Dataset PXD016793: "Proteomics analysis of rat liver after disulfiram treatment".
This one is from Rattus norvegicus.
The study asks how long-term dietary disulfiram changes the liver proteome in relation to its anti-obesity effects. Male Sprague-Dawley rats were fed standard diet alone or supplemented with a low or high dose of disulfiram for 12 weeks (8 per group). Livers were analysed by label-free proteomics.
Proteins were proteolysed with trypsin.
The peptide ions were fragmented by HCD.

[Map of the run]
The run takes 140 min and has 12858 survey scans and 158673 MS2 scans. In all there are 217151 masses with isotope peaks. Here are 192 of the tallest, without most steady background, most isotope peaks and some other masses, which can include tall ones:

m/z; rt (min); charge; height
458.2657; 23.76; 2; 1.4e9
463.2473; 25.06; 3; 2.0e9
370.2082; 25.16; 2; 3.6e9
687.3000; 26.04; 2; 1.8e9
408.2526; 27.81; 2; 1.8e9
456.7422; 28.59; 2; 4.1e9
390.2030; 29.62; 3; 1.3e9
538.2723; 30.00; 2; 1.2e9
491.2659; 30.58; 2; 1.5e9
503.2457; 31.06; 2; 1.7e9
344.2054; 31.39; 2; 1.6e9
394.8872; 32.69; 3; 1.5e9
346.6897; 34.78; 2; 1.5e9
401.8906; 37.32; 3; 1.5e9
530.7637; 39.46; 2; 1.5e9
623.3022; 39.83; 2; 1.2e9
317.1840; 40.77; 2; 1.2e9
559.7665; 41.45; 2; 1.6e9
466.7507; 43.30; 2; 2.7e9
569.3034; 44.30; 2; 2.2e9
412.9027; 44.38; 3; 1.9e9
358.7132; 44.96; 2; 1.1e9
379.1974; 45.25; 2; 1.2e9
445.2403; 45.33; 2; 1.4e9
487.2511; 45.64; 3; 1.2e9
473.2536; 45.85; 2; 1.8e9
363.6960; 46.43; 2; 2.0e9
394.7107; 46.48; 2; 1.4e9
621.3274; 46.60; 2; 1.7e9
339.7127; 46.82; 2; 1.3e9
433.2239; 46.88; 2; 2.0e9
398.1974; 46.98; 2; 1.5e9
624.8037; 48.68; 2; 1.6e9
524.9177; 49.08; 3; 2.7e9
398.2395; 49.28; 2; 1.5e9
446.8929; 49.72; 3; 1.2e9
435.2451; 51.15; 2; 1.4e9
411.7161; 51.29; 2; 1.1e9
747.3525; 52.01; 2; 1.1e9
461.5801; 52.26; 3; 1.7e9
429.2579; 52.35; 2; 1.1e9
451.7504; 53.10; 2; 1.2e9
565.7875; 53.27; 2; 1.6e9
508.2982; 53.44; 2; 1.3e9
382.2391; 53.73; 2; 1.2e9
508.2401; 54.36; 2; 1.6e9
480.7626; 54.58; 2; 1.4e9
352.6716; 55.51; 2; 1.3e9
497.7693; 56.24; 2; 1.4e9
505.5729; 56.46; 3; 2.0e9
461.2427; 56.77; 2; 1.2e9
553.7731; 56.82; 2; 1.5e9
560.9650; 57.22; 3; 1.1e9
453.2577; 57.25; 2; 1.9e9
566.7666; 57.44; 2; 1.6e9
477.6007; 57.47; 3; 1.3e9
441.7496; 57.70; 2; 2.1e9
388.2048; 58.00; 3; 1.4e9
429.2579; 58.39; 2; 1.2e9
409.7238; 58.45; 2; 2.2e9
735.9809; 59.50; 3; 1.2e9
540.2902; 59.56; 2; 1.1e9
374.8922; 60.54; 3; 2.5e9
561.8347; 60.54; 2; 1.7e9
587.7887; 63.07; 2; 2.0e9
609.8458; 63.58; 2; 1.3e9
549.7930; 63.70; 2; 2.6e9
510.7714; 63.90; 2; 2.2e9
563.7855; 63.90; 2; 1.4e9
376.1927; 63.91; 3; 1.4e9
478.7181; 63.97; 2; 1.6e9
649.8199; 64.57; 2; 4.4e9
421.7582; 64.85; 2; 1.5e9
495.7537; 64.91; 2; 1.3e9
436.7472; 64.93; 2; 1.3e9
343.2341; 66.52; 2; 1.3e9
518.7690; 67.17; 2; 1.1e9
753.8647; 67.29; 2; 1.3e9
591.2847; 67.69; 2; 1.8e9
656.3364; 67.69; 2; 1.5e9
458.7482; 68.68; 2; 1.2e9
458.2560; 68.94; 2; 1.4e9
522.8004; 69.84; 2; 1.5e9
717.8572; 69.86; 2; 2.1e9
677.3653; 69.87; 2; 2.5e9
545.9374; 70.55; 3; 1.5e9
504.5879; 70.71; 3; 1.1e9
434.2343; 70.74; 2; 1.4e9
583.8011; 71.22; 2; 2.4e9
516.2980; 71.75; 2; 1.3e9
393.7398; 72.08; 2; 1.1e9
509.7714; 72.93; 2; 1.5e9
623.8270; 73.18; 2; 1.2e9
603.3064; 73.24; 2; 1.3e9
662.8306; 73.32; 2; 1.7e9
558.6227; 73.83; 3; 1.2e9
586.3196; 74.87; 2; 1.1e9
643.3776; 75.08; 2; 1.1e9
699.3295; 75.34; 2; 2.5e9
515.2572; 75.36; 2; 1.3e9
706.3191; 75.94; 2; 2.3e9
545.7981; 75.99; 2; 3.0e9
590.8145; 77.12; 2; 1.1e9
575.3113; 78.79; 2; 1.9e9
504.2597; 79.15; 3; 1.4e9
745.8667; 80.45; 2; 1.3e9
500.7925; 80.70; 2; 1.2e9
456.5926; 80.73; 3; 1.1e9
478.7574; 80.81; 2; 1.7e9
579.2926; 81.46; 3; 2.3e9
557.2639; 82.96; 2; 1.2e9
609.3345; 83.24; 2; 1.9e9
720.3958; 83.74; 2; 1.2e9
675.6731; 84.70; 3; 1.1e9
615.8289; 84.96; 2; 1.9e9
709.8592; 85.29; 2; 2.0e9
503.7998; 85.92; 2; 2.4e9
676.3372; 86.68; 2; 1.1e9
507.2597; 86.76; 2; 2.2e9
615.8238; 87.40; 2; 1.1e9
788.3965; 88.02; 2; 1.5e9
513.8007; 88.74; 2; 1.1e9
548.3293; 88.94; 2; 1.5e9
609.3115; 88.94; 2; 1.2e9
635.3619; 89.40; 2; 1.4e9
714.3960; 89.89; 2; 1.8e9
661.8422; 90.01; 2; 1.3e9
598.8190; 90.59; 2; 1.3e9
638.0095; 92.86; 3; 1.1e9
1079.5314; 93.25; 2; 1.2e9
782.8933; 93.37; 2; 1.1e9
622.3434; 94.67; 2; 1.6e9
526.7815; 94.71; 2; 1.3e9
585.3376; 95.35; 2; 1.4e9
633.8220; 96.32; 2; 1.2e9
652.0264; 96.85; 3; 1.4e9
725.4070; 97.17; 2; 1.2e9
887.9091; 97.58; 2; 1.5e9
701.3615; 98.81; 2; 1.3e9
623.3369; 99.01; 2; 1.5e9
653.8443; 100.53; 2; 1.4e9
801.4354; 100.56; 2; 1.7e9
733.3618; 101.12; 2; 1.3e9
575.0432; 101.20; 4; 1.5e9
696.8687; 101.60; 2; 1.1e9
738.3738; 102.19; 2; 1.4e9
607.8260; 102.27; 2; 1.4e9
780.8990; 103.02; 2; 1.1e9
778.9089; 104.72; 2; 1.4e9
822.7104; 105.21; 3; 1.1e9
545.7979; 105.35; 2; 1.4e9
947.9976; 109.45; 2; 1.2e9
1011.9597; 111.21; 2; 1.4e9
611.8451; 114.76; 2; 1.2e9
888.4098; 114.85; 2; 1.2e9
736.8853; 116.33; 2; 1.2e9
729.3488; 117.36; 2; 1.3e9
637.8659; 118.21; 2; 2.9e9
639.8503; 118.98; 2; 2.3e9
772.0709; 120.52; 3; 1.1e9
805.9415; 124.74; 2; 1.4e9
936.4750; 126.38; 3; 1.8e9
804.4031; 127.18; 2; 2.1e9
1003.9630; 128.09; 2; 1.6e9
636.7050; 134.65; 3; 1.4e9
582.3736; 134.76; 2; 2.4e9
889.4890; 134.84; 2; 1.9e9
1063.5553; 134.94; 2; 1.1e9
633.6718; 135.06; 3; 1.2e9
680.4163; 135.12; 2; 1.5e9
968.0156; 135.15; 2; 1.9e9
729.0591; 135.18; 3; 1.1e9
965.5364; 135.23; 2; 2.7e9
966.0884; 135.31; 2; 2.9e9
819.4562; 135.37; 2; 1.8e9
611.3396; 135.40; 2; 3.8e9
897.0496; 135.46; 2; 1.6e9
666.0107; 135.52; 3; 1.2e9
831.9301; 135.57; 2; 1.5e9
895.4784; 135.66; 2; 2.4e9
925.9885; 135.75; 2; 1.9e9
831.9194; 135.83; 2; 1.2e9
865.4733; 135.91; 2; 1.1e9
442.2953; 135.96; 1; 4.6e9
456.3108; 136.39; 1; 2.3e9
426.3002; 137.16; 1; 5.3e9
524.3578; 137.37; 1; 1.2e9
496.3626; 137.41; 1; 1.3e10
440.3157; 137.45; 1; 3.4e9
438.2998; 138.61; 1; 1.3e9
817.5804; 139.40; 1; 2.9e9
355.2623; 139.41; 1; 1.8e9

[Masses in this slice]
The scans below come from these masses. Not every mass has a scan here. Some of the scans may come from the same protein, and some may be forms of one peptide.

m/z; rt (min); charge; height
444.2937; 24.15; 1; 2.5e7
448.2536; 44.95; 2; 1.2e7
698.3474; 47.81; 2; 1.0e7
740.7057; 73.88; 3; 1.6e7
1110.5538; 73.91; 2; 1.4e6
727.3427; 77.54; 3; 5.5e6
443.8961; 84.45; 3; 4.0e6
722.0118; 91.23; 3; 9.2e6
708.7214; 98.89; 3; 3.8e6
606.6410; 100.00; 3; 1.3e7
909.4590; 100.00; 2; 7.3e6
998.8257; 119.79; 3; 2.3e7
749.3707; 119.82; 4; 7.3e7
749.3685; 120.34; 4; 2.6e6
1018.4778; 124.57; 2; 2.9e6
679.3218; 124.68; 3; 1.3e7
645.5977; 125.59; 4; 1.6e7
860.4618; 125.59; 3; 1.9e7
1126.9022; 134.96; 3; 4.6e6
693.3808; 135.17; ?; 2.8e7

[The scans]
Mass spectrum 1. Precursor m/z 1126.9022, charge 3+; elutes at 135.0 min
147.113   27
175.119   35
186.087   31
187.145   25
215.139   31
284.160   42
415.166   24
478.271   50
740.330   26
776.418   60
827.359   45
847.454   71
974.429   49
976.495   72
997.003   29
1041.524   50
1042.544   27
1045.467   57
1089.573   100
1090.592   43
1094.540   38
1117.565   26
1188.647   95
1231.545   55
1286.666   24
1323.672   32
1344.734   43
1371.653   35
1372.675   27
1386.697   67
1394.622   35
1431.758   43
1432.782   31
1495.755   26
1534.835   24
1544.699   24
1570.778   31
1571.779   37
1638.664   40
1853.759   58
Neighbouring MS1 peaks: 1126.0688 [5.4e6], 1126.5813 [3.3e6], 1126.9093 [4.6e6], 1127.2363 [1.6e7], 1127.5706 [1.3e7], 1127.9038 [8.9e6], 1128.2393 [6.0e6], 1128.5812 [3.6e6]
Leading candidate: GQYQEKPPLPFTPGMEFSGVVLEAGADVSTVK
Assignment confidence: fairly confident
Protein: Quinone oxidoreductase-like protein 2 (B0BNC9)
Explained peaks:
147.113   27 "y_1"
175.119   35 "unknown"
186.087   31 "b_2"
187.145   25 "unknown"
215.139   31 "unknown"
284.160   42 "unknown"
415.166   24 "int(PGME)"
478.271   50 "unknown"
740.330   26 "unknown"
776.418   60 "y_8"
827.359   45 "unknown"
847.454   71 "y_9"
974.429   49 "unknown"
976.495   72 "y_10"
997.003   29 "y_20^2+"
1041.524   50 "b_9"
1042.544   27 "unknown"
1045.467   57 "unknown"
1089.573   100 "y_11"
1090.592   43 "unknown"
1094.540   38 "unknown"
1117.565   26 "unknown"
1188.647   95 "y_12"
1231.545   55 "unknown"
1286.666   24 "unknown"
1323.672   32 "unknown"
1344.734   43 "y_14"
1371.653   35 "unknown"
1372.675   27 "unknown"
1386.697   67 "b_12"
1394.622   35 "unknown"
1431.758   43 "y_15"
1432.782   31 "unknown"
1495.755   26 "unknown"
1534.835   24 "unknown"
1544.699   24 "unknown"
1570.778   31 "unknown"
1571.779   37 "unknown"
1638.664   40 "unknown"
1853.759   58 "unknown"

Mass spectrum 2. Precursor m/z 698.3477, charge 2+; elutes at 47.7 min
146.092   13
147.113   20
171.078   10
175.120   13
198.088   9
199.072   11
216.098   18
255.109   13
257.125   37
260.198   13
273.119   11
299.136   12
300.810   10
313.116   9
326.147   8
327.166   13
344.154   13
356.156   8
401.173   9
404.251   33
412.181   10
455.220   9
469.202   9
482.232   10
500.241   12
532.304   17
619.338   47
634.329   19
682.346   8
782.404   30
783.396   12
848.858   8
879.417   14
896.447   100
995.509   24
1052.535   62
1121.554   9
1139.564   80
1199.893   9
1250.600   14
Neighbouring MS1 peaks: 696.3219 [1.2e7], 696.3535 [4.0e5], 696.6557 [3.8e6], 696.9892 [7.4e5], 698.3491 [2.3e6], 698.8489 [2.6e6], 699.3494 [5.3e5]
Leading candidate: GAQSGVNYSQGSLK
Assignment confidence: confident
Protein: Quinone oxidoreductase-like protein 2 (B0BNC9)
Explained peaks:
146.092   13 "unknown"
147.113   20 "y_1"
171.078   10 "unknown"
175.120   13 "unknown"
198.088   9 "int(QS-18)"
199.072   11 "unknown"
216.098   18 "int(QS)"
255.109   13 "int(QSG-18)"
257.125   37 "b_3"
260.198   13 "y_2"
273.119   11 "int(QSG)"
299.136   12 "unknown"
300.810   10 "unknown"
313.116   9 "unknown"
326.147   8 "b_4-18"
327.166   13 "unknown"
344.154   13 "b_4"
356.156   8 "unknown"
401.173   9 "b_5"
404.251   33 "y_4"
412.181   10 "unknown"
455.220   9 "unknown"
469.202   9 "unknown"
482.232   10 "b_6-18"
500.241   12 "b_6"
532.304   17 "y_5"
619.338   47 "y_6"
634.329   19 "y_12^2+"
682.346   8 "unknown"
782.404   30 "y_7"
783.396   12 "unknown"
848.858   8 "unknown"
879.417   14 "y_8-17"
896.447   100 "y_8"
995.509   24 "y_9"
1052.535   62 "y_10"
1121.554   9 "y_11-18"
1139.564   80 "y_11"
1199.893   9 "unknown"
1250.600   14 "y_12-17"

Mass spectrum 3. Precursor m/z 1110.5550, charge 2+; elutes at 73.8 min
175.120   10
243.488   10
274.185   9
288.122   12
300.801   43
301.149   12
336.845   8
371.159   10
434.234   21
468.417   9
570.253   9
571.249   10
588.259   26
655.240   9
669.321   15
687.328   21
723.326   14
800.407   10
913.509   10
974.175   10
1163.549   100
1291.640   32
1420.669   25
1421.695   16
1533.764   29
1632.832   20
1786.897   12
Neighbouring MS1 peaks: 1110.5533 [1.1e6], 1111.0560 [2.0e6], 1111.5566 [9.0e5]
Leading candidate: SEATQAVLEKPETLSSDASTR
Assignment confidence: fairly confident
Protein: Very long-chain specific acyl-CoA dehydrogenase, mitochondrial (Acadvl, P45953)
Explained peaks:
175.120   10 "y_1"
243.488   10 "unknown"
274.185   9 "unknown"
288.122   12 "b_3"
300.801   43 "unknown"
301.149   12 "int(ATQ)"
336.845   8 "unknown"
371.159   10 "b_4-18"
434.234   21 "y_4"
468.417   9 "unknown"
570.253   9 "b_6-18"
571.249   10 "unknown"
588.259   26 "b_6"
655.240   9 "unknown"
669.321   15 "b_7-18"
687.328   21 "b_7"
723.326   14 "y_7"
800.407   10 "b_8"
913.509   10 "unknown"
974.175   10 "unknown"
1163.549   100 "y_11"
1291.640   32 "y_12"
1420.669   25 "y_13"
1421.695   16 "unknown"
1533.764   29 "y_14"
1632.832   20 "y_15"
1786.897   12 "b_17"

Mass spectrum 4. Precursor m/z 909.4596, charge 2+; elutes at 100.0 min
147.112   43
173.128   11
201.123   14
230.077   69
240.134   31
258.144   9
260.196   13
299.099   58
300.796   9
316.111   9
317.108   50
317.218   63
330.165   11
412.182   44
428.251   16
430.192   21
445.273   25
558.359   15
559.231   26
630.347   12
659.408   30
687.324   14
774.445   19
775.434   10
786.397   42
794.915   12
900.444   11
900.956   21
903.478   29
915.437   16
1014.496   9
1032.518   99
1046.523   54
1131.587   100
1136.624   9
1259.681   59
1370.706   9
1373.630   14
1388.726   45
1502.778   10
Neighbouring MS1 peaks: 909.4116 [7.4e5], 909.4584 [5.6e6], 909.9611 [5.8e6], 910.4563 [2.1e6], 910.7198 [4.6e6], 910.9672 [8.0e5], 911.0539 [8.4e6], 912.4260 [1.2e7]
Leading candidate: NDSLEKVEEDTLQGLK
Assignment confidence: confident
Protein: Very long-chain specific acyl-CoA dehydrogenase, mitochondrial (Acadvl, P45953)
Explained peaks:
147.112   43 "y_1"
173.128   11 "int(SL-28)"
201.123   14 "int(SL)"
230.077   69 "b_2"
240.134   31 "int(EK-18)"
258.144   9 "int(EK)"
260.196   13 "y_2"
299.099   58 "b_3-18"
300.796   9 "unknown"
316.111   9 "unknown"
317.108   50 "b_3"
317.218   63 "y_3"
330.165   11 "int(SLE)"
412.182   44 "b_4-18"
428.251   16 "y_4-17"
430.192   21 "b_4"
445.273   25 "y_4"
558.359   15 "y_5"
559.231   26 "b_5"
630.347   12 "y_11^2+"
659.408   30 "y_6"
687.324   14 "b_6"
774.445   19 "unknown"
775.434   10 "unknown"
786.397   42 "b_7"
794.915   12 "y_14^2+"
900.444   11 "precursor-18^2+"
900.956   21 "unknown"
903.478   29 "y_8"
915.437   16 "b_8"
1014.496   9 "y_9-18"
1032.518   99 "y_9"
1046.523   54 "unknown"
1131.587   100 "y_10"
1136.624   9 "unknown"
1259.681   59 "y_11"
1370.706   9 "y_12-18"
1373.630   14 "b_12"
1388.726   45 "y_12"
1502.778   10 "unknown"

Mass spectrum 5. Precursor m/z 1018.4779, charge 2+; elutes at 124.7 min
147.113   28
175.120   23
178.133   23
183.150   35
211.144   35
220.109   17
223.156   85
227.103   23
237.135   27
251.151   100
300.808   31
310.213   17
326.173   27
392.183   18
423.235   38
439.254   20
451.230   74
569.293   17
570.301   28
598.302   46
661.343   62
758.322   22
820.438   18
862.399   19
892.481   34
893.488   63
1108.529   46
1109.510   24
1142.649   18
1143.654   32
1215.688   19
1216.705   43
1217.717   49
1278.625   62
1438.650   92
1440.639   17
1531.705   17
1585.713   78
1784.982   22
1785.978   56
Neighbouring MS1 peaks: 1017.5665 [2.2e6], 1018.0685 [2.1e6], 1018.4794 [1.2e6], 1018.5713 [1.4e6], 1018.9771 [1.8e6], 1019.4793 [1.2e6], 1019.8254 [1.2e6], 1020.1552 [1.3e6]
Leading candidate: VDVHFC(+57.02)GINFADNLVC(+57.02)R
Assignment confidence: fairly confident
Protein: Quinone oxidoreductase-like protein 2 (B0BNC9)
Explained peaks:
147.113   28 "unknown"
175.120   23 "y_1"
178.133   23 "unknown"
183.150   35 "unknown"
211.144   35 "unknown"
220.109   17 "unknown"
223.156   85 "unknown"
227.103   23 "unknown"
237.135   27 "unknown"
251.151   100 "unknown"
300.808   31 "unknown"
310.213   17 "unknown"
326.173   27 "unknown"
392.183   18 "unknown"
423.235   38 "a_4"
439.254   20 "unknown"
451.230   74 "b_4"
569.293   17 "unknown"
570.301   28 "a_5"
598.302   46 "b_5"
661.343   62 "y_5"
758.322   22 "b_6"
820.438   18 "unknown"
862.399   19 "unknown"
892.481   34 "unknown"
893.488   63 "unknown"
1108.529   46 "y_9"
1109.510   24 "unknown"
1142.649   18 "unknown"
1143.654   32 "unknown"
1215.688   19 "unknown"
1216.705   43 "unknown"
1217.717   49 "unknown"
1278.625   62 "y_11"
1438.650   92 "y_12"
1440.639   17 "unknown"
1531.705   17 "unknown"
1585.713   78 "y_13"
1784.982   22 "unknown"
1785.978   56 "unknown"

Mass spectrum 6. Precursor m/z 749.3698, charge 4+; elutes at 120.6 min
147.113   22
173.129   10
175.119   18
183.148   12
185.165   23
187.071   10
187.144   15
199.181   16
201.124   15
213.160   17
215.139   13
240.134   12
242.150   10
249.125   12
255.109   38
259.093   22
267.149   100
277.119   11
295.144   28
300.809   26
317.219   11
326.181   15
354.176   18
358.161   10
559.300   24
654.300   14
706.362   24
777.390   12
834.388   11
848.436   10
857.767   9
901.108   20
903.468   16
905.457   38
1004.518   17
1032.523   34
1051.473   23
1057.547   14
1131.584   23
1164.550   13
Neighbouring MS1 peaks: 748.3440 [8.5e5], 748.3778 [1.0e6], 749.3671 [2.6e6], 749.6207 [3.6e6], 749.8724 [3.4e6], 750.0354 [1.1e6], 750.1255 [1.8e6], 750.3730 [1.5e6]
Compared with scan 4, this peptide measures about 1176.55 Da heavier. The peaks in common include scan 4's y_1, y_3, y_8, y_9 and y_10.
Leading candidate: FFEEVNDPAKNDSLEKVEEDTLQGLK
Assignment confidence: fairly confident
Protein: Very long-chain specific acyl-CoA dehydrogenase, mitochondrial (Acadvl, P45953)
Explained peaks:
147.113   22 "y_1"
173.129   10 "unknown"
175.119   18 "unknown"
183.148   12 "unknown"
185.165   23 "unknown"
187.071   10 "unknown"
187.144   15 "unknown"
199.181   16 "unknown"
201.124   15 "unknown"
213.160   17 "unknown"
215.139   13 "unknown"
240.134   12 "unknown"
242.150   10 "unknown"
249.125   12 "unknown"
255.109   38 "unknown"
259.093   22 "unknown"
267.149   100 "a_2"
277.119   11 "unknown"
295.144   28 "b_2"
300.809   26 "unknown"
317.219   11 "y_3"
326.181   15 "unknown"
354.176   18 "unknown"
358.161   10 "int(EEV)"
559.300   24 "unknown"
654.300   14 "unknown"
706.362   24 "unknown"
777.390   12 "unknown"
834.388   11 "unknown"
848.436   10 "unknown"
857.767   9 "y_23^3+"
901.108   20 "unknown"
903.468   16 "y_8"
905.457   38 "unknown"
1004.518   17 "unknown"
1032.523   34 "y_9"
1051.473   23 "unknown"
1057.547   14 "y_19^2+"
1131.584   23 "y_10"
1164.550   13 "unknown"
Further peaks fit a co-eluting peptide: NHGVVM(+15.99)PDANKENTLNQLVGAAFGAAGQR [z=4] - y_1 175.119, b_6 654.300, y_7 706.362, y_9 848.436, y_10 905.457

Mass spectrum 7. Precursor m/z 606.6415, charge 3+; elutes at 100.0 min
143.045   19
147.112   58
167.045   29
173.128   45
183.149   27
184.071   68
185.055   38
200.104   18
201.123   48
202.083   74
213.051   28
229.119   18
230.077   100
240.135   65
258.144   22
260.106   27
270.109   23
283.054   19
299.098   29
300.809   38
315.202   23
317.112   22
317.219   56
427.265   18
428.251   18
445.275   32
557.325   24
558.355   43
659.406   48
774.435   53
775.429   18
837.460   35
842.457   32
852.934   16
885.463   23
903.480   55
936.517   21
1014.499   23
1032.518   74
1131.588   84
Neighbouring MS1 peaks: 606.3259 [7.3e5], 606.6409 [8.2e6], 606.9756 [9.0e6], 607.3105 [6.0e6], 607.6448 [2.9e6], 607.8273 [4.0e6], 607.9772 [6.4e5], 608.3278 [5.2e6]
Same neutral mass as scan 4, at another charge and at about the same time. Shared peaks include scan 4's y_1, y_3, y_4, y_5, y_6, y_8, y_9 and y_10.
Leading candidate: NDSLEKVEEDTLQGLK
Assignment confidence: confident
Protein: Very long-chain specific acyl-CoA dehydrogenase, mitochondrial (Acadvl, P45953)
Explained peaks:
143.045   19 "unknown"
147.112   58 "y_1"
167.045   29 "unknown"
173.128   45 "int(SL-28)"
183.149   27 "unknown"
184.071   68 "unknown"
185.055   38 "unknown"
200.104   18 "unknown"
201.123   48 "int(SL)"
202.083   74 "a_2"
213.051   28 "b_2-17"
229.119   18 "int(VE)"
230.077   100 "b_2"
240.135   65 "int(EK-18)"
258.144   22 "int(EK)"
260.106   27 "unknown"
270.109   23 "unknown"
283.054   19 "unknown"
299.098   29 "b_3-18"
300.809   38 "unknown"
315.202   23 "unknown"
317.112   22 "b_3"
317.219   56 "y_3"
427.265   18 "y_4-18"
428.251   18 "y_4-17"
445.275   32 "y_4"
557.325   24 "unknown"
558.355   43 "y_5"
659.406   48 "y_6"
774.435   53 "y_7"
775.429   18 "unknown"
837.460   35 "unknown"
842.457   32 "unknown"
852.934   16 "unknown"
885.463   23 "y_8-18"
903.480   55 "y_8"
936.517   21 "unknown"
1014.499   23 "y_9-18"
1032.518   74 "y_9"
1131.588   84 "y_10"

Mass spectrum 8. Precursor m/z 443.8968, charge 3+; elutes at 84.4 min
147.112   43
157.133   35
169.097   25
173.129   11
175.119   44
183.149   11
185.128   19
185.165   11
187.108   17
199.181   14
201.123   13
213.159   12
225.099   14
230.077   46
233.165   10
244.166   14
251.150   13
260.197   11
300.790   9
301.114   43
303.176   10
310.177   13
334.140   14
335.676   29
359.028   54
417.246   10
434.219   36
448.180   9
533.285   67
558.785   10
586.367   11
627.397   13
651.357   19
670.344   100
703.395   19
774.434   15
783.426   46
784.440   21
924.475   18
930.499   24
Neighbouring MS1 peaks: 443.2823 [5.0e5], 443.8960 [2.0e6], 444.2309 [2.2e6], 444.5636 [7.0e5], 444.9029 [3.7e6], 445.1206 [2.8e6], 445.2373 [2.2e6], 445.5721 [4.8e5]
Leading candidate: VNDAFLHVMQR
Assignment confidence: confident
Protein: Quinone oxidoreductase-like protein 2 (B0BNC9)
Explained peaks:
147.112   43 "unknown"
157.133   35 "unknown"
169.097   25 "unknown"
173.129   11 "unknown"
175.119   44 "y_1"
183.149   11 "unknown"
185.128   19 "unknown"
185.165   11 "unknown"
187.108   17 "unknown"
199.181   14 "unknown"
201.123   13 "unknown"
213.159   12 "unknown"
225.099   14 "unknown"
230.077   46 "unknown"
233.165   10 "unknown"
244.166   14 "unknown"
251.150   13 "unknown"
260.197   11 "unknown"
300.790   9 "unknown"
301.114   43 "int(NDA)"
303.176   10 "y_2"
310.177   13 "unknown"
334.140   14 "int(DAF)"
335.676   29 "y_5^2+"
359.028   54 "unknown"
417.246   10 "unknown"
434.219   36 "y_3"
448.180   9 "int(NDAF)"
533.285   67 "y_4"
558.785   10 "y_9^2+"
586.367   11 "unknown"
627.397   13 "unknown"
651.357   19 "unknown"
670.344   100 "y_5"
703.395   19 "unknown"
774.434   15 "unknown"
783.426   46 "y_6"
784.440   21 "unknown"
924.475   18 "unknown"
930.499   24 "y_7"

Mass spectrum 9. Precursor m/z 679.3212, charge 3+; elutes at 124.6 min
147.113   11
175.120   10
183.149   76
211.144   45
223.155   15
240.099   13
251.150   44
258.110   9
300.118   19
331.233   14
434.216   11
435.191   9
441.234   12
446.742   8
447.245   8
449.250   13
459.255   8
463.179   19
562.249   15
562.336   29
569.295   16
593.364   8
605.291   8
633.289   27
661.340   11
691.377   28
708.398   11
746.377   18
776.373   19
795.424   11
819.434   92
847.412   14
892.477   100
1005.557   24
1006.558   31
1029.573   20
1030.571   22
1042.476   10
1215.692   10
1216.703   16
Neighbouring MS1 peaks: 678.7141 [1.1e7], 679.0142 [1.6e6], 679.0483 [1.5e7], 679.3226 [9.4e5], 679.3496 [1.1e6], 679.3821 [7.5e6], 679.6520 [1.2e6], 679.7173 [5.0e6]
Leading candidate: VDVHFC(+57.02)GINFADNLVC(+57.02)R
Assignment confidence: fairly confident
Protein: Quinone oxidoreductase-like protein 2 (B0BNC9)
Explained peaks:
147.113   11 "unknown"
175.120   10 "y_1"
183.149   76 "unknown"
211.144   45 "unknown"
223.155   15 "unknown"
240.099   13 "unknown"
251.150   44 "unknown"
258.110   9 "unknown"
300.118   19 "unknown"
331.233   14 "unknown"
434.216   11 "y_3"
435.191   9 "unknown"
441.234   12 "unknown"
446.742   8 "unknown"
447.245   8 "unknown"
449.250   13 "unknown"
459.255   8 "unknown"
463.179   19 "unknown"
562.249   15 "unknown"
562.336   29 "unknown"
569.295   16 "unknown"
593.364   8 "unknown"
605.291   8 "unknown"
633.289   27 "unknown"
661.340   11 "y_5"
691.377   28 "unknown"
708.398   11 "unknown"
746.377   18 "unknown"
776.373   19 "y_6"
795.424   11 "unknown"
819.434   92 "unknown"
847.412   14 "y_7"
892.477   100 "unknown"
1005.557   24 "unknown"
1006.558   31 "unknown"
1029.573   20 "unknown"
1030.571   22 "unknown"
1042.476   10 "b_9"
1215.692   10 "unknown"
1216.703   16 "unknown"

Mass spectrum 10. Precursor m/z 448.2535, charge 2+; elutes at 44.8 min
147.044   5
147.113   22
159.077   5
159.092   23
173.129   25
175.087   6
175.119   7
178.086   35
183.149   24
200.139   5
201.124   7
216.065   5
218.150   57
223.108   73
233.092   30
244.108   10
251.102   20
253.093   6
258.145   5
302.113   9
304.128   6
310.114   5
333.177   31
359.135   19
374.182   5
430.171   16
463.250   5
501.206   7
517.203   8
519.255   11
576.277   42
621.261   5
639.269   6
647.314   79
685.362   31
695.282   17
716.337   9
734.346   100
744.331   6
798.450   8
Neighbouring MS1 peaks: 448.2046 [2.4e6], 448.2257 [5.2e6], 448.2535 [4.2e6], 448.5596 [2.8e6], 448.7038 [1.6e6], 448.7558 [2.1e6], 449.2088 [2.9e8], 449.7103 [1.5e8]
Leading candidate: PIGPQEVR
Assignment confidence: leaning
Protein: Quinone oxidoreductase-like protein 2 (B0BNC9), if the peptide is right
Explained peaks:
147.044   5 "unknown"
147.113   22 "unknown"
159.077   5 "unknown"
159.092   23 "unknown"
173.129   25 "unknown"
175.087   6 "unknown"
175.119   7 "y_1"
178.086   35 "unknown"
183.149   24 "a_2"
200.139   5 "unknown"
201.124   7 "unknown"
216.065   5 "unknown"
218.150   57 "unknown"
223.108   73 "unknown"
233.092   30 "unknown"
244.108   10 "unknown"
251.102   20 "unknown"
253.093   6 "unknown"
258.145   5 "unknown"
302.113   9 "unknown"
304.128   6 "unknown"
310.114   5 "unknown"
333.177   31 "unknown"
359.135   19 "unknown"
374.182   5 "unknown"
430.171   16 "unknown"
463.250   5 "unknown"
501.206   7 "unknown"
517.203   8 "unknown"
519.255   11 "unknown"
576.277   42 "unknown"
621.261   5 "unknown"
639.269   6 "unknown"
647.314   79 "unknown"
685.362   31 "y_6"
695.282   17 "unknown"
716.337   9 "unknown"
734.346   100 "unknown"
744.331   6 "unknown"
798.450   8 "y_7"

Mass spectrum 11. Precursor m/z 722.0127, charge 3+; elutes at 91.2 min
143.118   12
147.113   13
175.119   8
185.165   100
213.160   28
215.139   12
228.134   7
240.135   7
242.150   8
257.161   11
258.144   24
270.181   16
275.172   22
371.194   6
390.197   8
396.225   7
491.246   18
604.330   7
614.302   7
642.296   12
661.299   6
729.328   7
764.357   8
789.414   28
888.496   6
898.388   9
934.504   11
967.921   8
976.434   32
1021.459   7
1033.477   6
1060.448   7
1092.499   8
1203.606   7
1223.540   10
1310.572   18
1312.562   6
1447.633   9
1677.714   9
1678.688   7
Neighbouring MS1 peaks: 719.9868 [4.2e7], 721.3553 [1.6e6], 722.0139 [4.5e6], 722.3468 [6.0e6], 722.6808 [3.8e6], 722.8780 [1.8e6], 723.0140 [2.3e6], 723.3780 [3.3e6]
Leading candidate: VIGVSNFHSMAEQC(+57.02)ITDQK
Assignment confidence: confident
Protein: Quinone oxidoreductase-like protein 2 (B0BNC9)
Explained peaks:
143.118   12 "unknown"
147.113   13 "y_1"
175.119   8 "unknown"
185.165   100 "a_2"
213.160   28 "b_2"
215.139   12 "int(IT)"
228.134   7 "unknown"
240.135   7 "unknown"
242.150   8 "unknown"
257.161   11 "y_2-18"
258.144   24 "y_2-17"
270.181   16 "b_3"
275.172   22 "y_2"
371.194   6 "unknown"
390.197   8 "y_3"
396.225   7 "unknown"
491.246   18 "y_4"
604.330   7 "y_5"
614.302   7 "unknown"
642.296   12 "unknown"
661.299   6 "unknown"
729.328   7 "unknown"
764.357   8 "y_6"
789.414   28 "unknown"
888.496   6 "unknown"
898.388   9 "y_15^2+"
934.504   11 "unknown"
967.921   8 "y_17-17^2+"
976.434   32 "y_17^2+"
1021.459   7 "y_8"
1033.477   6 "unknown"
1060.448   7 "unknown"
1092.499   8 "y_9"
1203.606   7 "unknown"
1223.540   10 "y_10"
1310.572   18 "y_11"
1312.562   6 "unknown"
1447.633   9 "y_12"
1677.714   9 "unknown"
1678.688   7 "unknown"

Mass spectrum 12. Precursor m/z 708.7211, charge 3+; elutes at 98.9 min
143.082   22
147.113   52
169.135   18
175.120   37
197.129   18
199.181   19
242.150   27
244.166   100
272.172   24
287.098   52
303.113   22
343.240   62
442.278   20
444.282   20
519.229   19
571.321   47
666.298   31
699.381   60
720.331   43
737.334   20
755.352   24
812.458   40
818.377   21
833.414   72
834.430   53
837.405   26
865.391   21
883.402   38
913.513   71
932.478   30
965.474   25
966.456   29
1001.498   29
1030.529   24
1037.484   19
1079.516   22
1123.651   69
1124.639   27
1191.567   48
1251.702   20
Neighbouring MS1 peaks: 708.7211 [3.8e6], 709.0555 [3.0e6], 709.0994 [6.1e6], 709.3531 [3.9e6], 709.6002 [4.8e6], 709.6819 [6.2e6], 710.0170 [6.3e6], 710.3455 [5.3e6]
Leading candidate: AAVC(+57.02)TELKQPLTIQEVAPR
Assignment confidence: confident
Protein: Quinone oxidoreductase-like protein 2 (B0BNC9)
Explained peaks:
143.082   22 "b_2"
147.113   52 "unknown"
169.135   18 "unknown"
175.120   37 "y_1"
197.129   18 "unknown"
199.181   19 "unknown"
242.150   27 "b_3"
244.166   100 "unknown"
272.172   24 "y_2"
287.098   52 "unknown"
303.113   22 "unknown"
343.240   62 "unknown"
442.278   20 "y_4"
444.282   20 "unknown"
519.229   19 "unknown"
571.321   47 "y_5"
666.298   31 "unknown"
699.381   60 "y_6"
720.331   43 "unknown"
737.334   20 "unknown"
755.352   24 "unknown"
812.458   40 "y_7"
818.377   21 "unknown"
833.414   72 "unknown"
834.430   53 "unknown"
837.405   26 "unknown"
865.391   21 "unknown"
883.402   38 "unknown"
913.513   71 "y_8"
932.478   30 "unknown"
965.474   25 "unknown"
966.456   29 "unknown"
1001.498   29 "unknown"
1030.529   24 "unknown"
1037.484   19 "unknown"
1079.516   22 "unknown"
1123.651   69 "y_10"
1124.639   27 "unknown"
1191.567   48 "unknown"
1251.702   20 "y_11"

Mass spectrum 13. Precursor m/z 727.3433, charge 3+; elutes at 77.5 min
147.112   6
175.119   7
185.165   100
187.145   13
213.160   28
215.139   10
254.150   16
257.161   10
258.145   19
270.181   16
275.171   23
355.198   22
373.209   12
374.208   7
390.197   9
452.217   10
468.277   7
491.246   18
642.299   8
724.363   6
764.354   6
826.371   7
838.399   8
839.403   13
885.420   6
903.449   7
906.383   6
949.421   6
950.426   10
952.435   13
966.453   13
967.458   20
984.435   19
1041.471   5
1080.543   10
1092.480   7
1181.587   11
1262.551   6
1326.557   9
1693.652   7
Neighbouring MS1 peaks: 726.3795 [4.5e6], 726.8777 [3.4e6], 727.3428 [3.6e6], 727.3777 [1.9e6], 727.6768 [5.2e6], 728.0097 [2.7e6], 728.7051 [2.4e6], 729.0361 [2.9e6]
Relative to scan 11, this peptide measures about 15.99 Da heavier. The peaks in common include that scan's b_2, b_3, y_1, y_2, y_3, y_4, y_6 and y_9. Shifted by that mass, divided by the ion's charge: that scan's y_11 to 1326.557, y_15^2+ to 906.383, y_17^2+ to 984.435.
Leading candidate: VIGVSNFHSM(+15.99)AEQC(+57.02)ITDQK
Assignment confidence: confident
Protein: Quinone oxidoreductase-like protein 2 (B0BNC9)
Explained peaks:
147.112   6 "y_1"
175.119   7 "unknown"
185.165   100 "a_2"
187.145   13 "int(IT-28)"
213.160   28 "b_2"
215.139   10 "int(IT)"
254.150   16 "unknown"
257.161   10 "y_2-18"
258.145   19 "y_2-17"
270.181   16 "b_3"
275.171   23 "y_2"
355.198   22 "unknown"
373.209   12 "unknown"
374.208   7 "unknown"
390.197   9 "y_3"
452.217   10 "unknown"
468.277   7 "unknown"
491.246   18 "y_4"
642.299   8 "unknown"
724.363   6 "unknown"
764.354   6 "y_6"
826.371   7 "unknown"
838.399   8 "unknown"
839.403   13 "unknown"
885.420   6 "unknown"
903.449   7 "unknown"
906.383   6 "y_15^2+"
949.421   6 "unknown"
950.426   10 "unknown"
952.435   13 "y_17-64^2+"
966.453   13 "unknown"
967.458   20 "unknown"
984.435   19 "y_17^2+"
1041.471   5 "unknown"
1080.543   10 "unknown"
1092.480   7 "y_9"
1181.587   11 "unknown"
1262.551   6 "unknown"
1326.557   9 "y_11"
1693.652   7 "unknown"
Further peaks fit a co-eluting peptide: GTITIQDTGIGM(+15.99)TK [z=2] - b_4 373.209, y_4 452.217, y_8 838.399, y_9 966.453

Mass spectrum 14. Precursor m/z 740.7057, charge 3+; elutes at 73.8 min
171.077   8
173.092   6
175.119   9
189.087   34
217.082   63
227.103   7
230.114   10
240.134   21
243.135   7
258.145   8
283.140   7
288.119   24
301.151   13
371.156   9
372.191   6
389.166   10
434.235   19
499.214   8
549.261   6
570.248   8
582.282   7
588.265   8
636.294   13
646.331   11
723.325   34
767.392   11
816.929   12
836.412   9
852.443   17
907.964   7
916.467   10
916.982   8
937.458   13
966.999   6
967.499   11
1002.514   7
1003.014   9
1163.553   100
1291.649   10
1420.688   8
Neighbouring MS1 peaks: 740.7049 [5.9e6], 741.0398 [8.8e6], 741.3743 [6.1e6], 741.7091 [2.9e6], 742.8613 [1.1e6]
The same neutral mass as scan 3, in a different charge state and at about the same time. Recurring here: scan 3's b_3, b_6, y_1, y_4, y_7, y_11, y_12 and y_13.
Leading candidate: SEATQAVLEKPETLSSDASTR
Assignment confidence: confident
Protein: Very long-chain specific acyl-CoA dehydrogenase, mitochondrial (Acadvl, P45953)
Explained peaks:
171.077   8 "unknown"
173.092   6 "int(AT)"
175.119   9 "y_1"
189.087   34 "a_2"
217.082   63 "b_2"
227.103   7 "int(PE)"
230.114   10 "int(TQ)"
240.134   21 "int(EK-18)"
243.135   7 "int(LE)"
258.145   8 "int(EK)"
283.140   7 "int(ATQ-18)"
288.119   24 "b_3"
301.151   13 "int(ATQ)"
371.156   9 "b_4-18"
372.191   6 "unknown"
389.166   10 "b_4"
434.235   19 "y_4"
499.214   8 "b_5-18"
549.261   6 "y_5"
570.248   8 "b_6-18"
582.282   7 "y_11^2+"
588.265   8 "b_6"
636.294   13 "y_6"
646.331   11 "y_12^2+"
723.325   34 "y_7"
767.392   11 "y_14^2+"
816.929   12 "y_15^2+"
836.412   9 "y_8"
852.443   17 "y_16^2+"
907.964   7 "y_17-17^2+"
916.467   10 "y_17^2+"
916.982   8 "unknown"
937.458   13 "y_9"
966.999   6 "y_18^2+"
967.499   11 "y_18^2+ isotope"
1002.514   7 "y_19^2+"
1003.014   9 "y_19^2+ isotope"
1163.553   100 "y_11"
1291.649   10 "y_12"
1420.688   8 "y_13"

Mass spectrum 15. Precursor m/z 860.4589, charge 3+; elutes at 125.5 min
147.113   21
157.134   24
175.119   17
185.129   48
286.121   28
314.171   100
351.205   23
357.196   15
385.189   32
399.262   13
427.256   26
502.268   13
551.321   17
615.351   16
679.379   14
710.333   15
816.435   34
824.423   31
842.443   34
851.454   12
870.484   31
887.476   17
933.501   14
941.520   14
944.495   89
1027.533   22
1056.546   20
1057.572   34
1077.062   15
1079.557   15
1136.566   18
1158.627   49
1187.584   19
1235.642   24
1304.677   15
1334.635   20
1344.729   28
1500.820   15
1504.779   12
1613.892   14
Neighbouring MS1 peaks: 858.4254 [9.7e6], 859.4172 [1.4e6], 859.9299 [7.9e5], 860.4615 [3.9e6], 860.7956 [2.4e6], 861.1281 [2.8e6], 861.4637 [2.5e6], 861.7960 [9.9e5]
Leading candidate: LAEIVGMHDLGVSVTLGAHQSIGFK
Assignment confidence: confident
Protein: Very long-chain specific acyl-CoA dehydrogenase, mitochondrial (Acadvl, P45953)
Explained peaks:
147.113   21 "y_1"
157.134   24 "a_2"
175.119   17 "unknown"
185.129   48 "b_2"
286.121   28 "unknown"
314.171   100 "b_3"
351.205   23 "y_3"
357.196   15 "unknown"
385.189   32 "unknown"
399.262   13 "a_4"
427.256   26 "b_4"
502.268   13 "unknown"
551.321   17 "y_5"
615.351   16 "unknown"
679.379   14 "y_6"
710.333   15 "unknown"
816.435   34 "y_7"
824.423   31 "unknown"
842.443   34 "unknown"
851.454   12 "b_8"
870.484   31 "unknown"
887.476   17 "y_8"
933.501   14 "y_18^2+"
941.520   14 "unknown"
944.495   89 "y_9"
1027.533   22 "y_20^2+"
1056.546   20 "unknown"
1057.572   34 "y_10"
1077.062   15 "y_21^2+"
1079.557   15 "b_10"
1136.566   18 "b_11"
1158.627   49 "y_11"
1187.584   19 "unknown"
1235.642   24 "b_12"
1304.677   15 "b_13-18"
1334.635   20 "unknown"
1344.729   28 "y_13"
1500.820   15 "y_15"
1504.779   12 "b_15-18"
1613.892   14 "y_16"

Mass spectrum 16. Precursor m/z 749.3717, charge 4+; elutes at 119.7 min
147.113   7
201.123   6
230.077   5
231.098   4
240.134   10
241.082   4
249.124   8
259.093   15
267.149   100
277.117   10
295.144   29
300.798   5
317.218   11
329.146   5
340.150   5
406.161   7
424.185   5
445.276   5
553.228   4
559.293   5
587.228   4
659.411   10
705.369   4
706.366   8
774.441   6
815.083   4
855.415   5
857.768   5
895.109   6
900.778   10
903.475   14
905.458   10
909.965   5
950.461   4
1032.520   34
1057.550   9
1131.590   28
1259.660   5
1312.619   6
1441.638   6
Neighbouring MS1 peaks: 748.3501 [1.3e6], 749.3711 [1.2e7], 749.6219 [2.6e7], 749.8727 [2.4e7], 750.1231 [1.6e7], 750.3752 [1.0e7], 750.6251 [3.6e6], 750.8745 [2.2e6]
Same precursor as scan 6. The peaks in common include scan 6's b_2, y_1, y_3, y_8, y_9, y_10, y_19^2+ and y_23^3+.
Leading candidate: FFEEVNDPAKNDSLEKVEEDTLQGLK
Assignment confidence: confident
Protein: Very long-chain specific acyl-CoA dehydrogenase, mitochondrial (Acadvl, P45953)
Explained peaks:
147.113   7 "y_1"
201.123   6 "int(SL)"
230.077   5 "int(ND)"
231.098   4 "int(EE-28)"
240.134   10 "unknown"
241.082   4 "int(EE-18)"
249.124   8 "int(FE-28)"
259.093   15 "int(EE)"
267.149   100 "a_2"
277.117   10 "int(FE)"
295.144   29 "b_2"
300.798   5 "unknown"
317.218   11 "y_3"
329.146   5 "int(VND)"
340.150   5 "unknown"
406.161   7 "int(FEE)"
424.185   5 "b_3"
445.276   5 "y_4"
553.228   4 "b_4"
559.293   5 "unknown"
587.228   4 "unknown"
659.411   10 "y_6"
705.369   4 "y_19^3+"
706.366   8 "unknown"
774.441   6 "y_7"
815.083   4 "unknown"
855.415   5 "unknown"
857.768   5 "y_23^3+"
895.109   6 "unknown"
900.778   10 "y_24^3+"
903.475   14 "y_8"
905.458   10 "unknown"
909.965   5 "unknown"
950.461   4 "unknown"
1032.520   34 "y_9"
1057.550   9 "y_19^2+"
1131.590   28 "y_10"
1259.660   5 "unknown"
1312.619   6 "unknown"
1441.638   6 "unknown"

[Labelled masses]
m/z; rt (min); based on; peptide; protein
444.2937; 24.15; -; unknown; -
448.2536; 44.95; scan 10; PIGPQEVR (uncertain); Quinone oxidoreductase-like protein 2 (B0BNC9), if the peptide is right
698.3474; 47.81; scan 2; GAQSGVNYSQGSLK; Quinone oxidoreductase-like protein 2 (B0BNC9)
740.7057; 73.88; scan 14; SEATQAVLEKPETLSSDASTR; Acadvl
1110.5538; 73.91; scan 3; SEATQAVLEKPETLSSDASTR; Acadvl
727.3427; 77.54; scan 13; VIGVSNFHSM(+15.99)AEQC(+57.02)ITDQK; Quinone oxidoreductase-like protein 2 (B0BNC9)
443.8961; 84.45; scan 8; VNDAFLHVMQR; Quinone oxidoreductase-like protein 2 (B0BNC9)
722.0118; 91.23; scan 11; VIGVSNFHSMAEQC(+57.02)ITDQK; Quinone oxidoreductase-like protein 2 (B0BNC9)
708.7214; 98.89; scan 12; AAVC(+57.02)TELKQPLTIQEVAPR; Quinone oxidoreductase-like protein 2 (B0BNC9)
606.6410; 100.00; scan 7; NDSLEKVEEDTLQGLK; Acadvl
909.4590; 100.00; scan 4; NDSLEKVEEDTLQGLK; Acadvl
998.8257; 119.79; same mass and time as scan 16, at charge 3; FFEEVNDPAKNDSLEKVEEDTLQGLK; Acadvl
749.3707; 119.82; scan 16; FFEEVNDPAKNDSLEKVEEDTLQGLK; Acadvl
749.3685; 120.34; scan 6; FFEEVNDPAKNDSLEKVEEDTLQGLK; Acadvl
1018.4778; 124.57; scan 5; VDVHFC(+57.02)GINFADNLVC(+57.02)R; Quinone oxidoreductase-like protein 2 (B0BNC9)
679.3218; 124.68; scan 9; VDVHFC(+57.02)GINFADNLVC(+57.02)R; Quinone oxidoreductase-like protein 2 (B0BNC9)
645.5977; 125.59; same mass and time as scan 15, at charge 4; LAEIVGMHDLGVSVTLGAHQSIGFK; Acadvl
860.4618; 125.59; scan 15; LAEIVGMHDLGVSVTLGAHQSIGFK; Acadvl
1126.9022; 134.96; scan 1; GQYQEKPPLPFTPGMEFSGVVLEAGADVSTVK; Quinone oxidoreductase-like protein 2 (B0BNC9)
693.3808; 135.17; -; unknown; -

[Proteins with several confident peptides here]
- Scans 1, 2, 5, 8, 9, 11, 12 and 13: 6 peptides of Quinone oxidoreductase-like protein 2 (B0BNC9). These scans cover residues 29-47, 56-104, 109-127, 209-222 and 329-339 of its 350 residues. Scan 10 may belong here too.
- Scans 3, 4, 6, 7, 14, 15 and 16: 4 peptides of Very long-chain specific acyl-CoA dehydrogenase, mitochondrial (Acadvl, P45953). These scans cover residues 42-62, 112-137 and 163-187 of its 655 residues.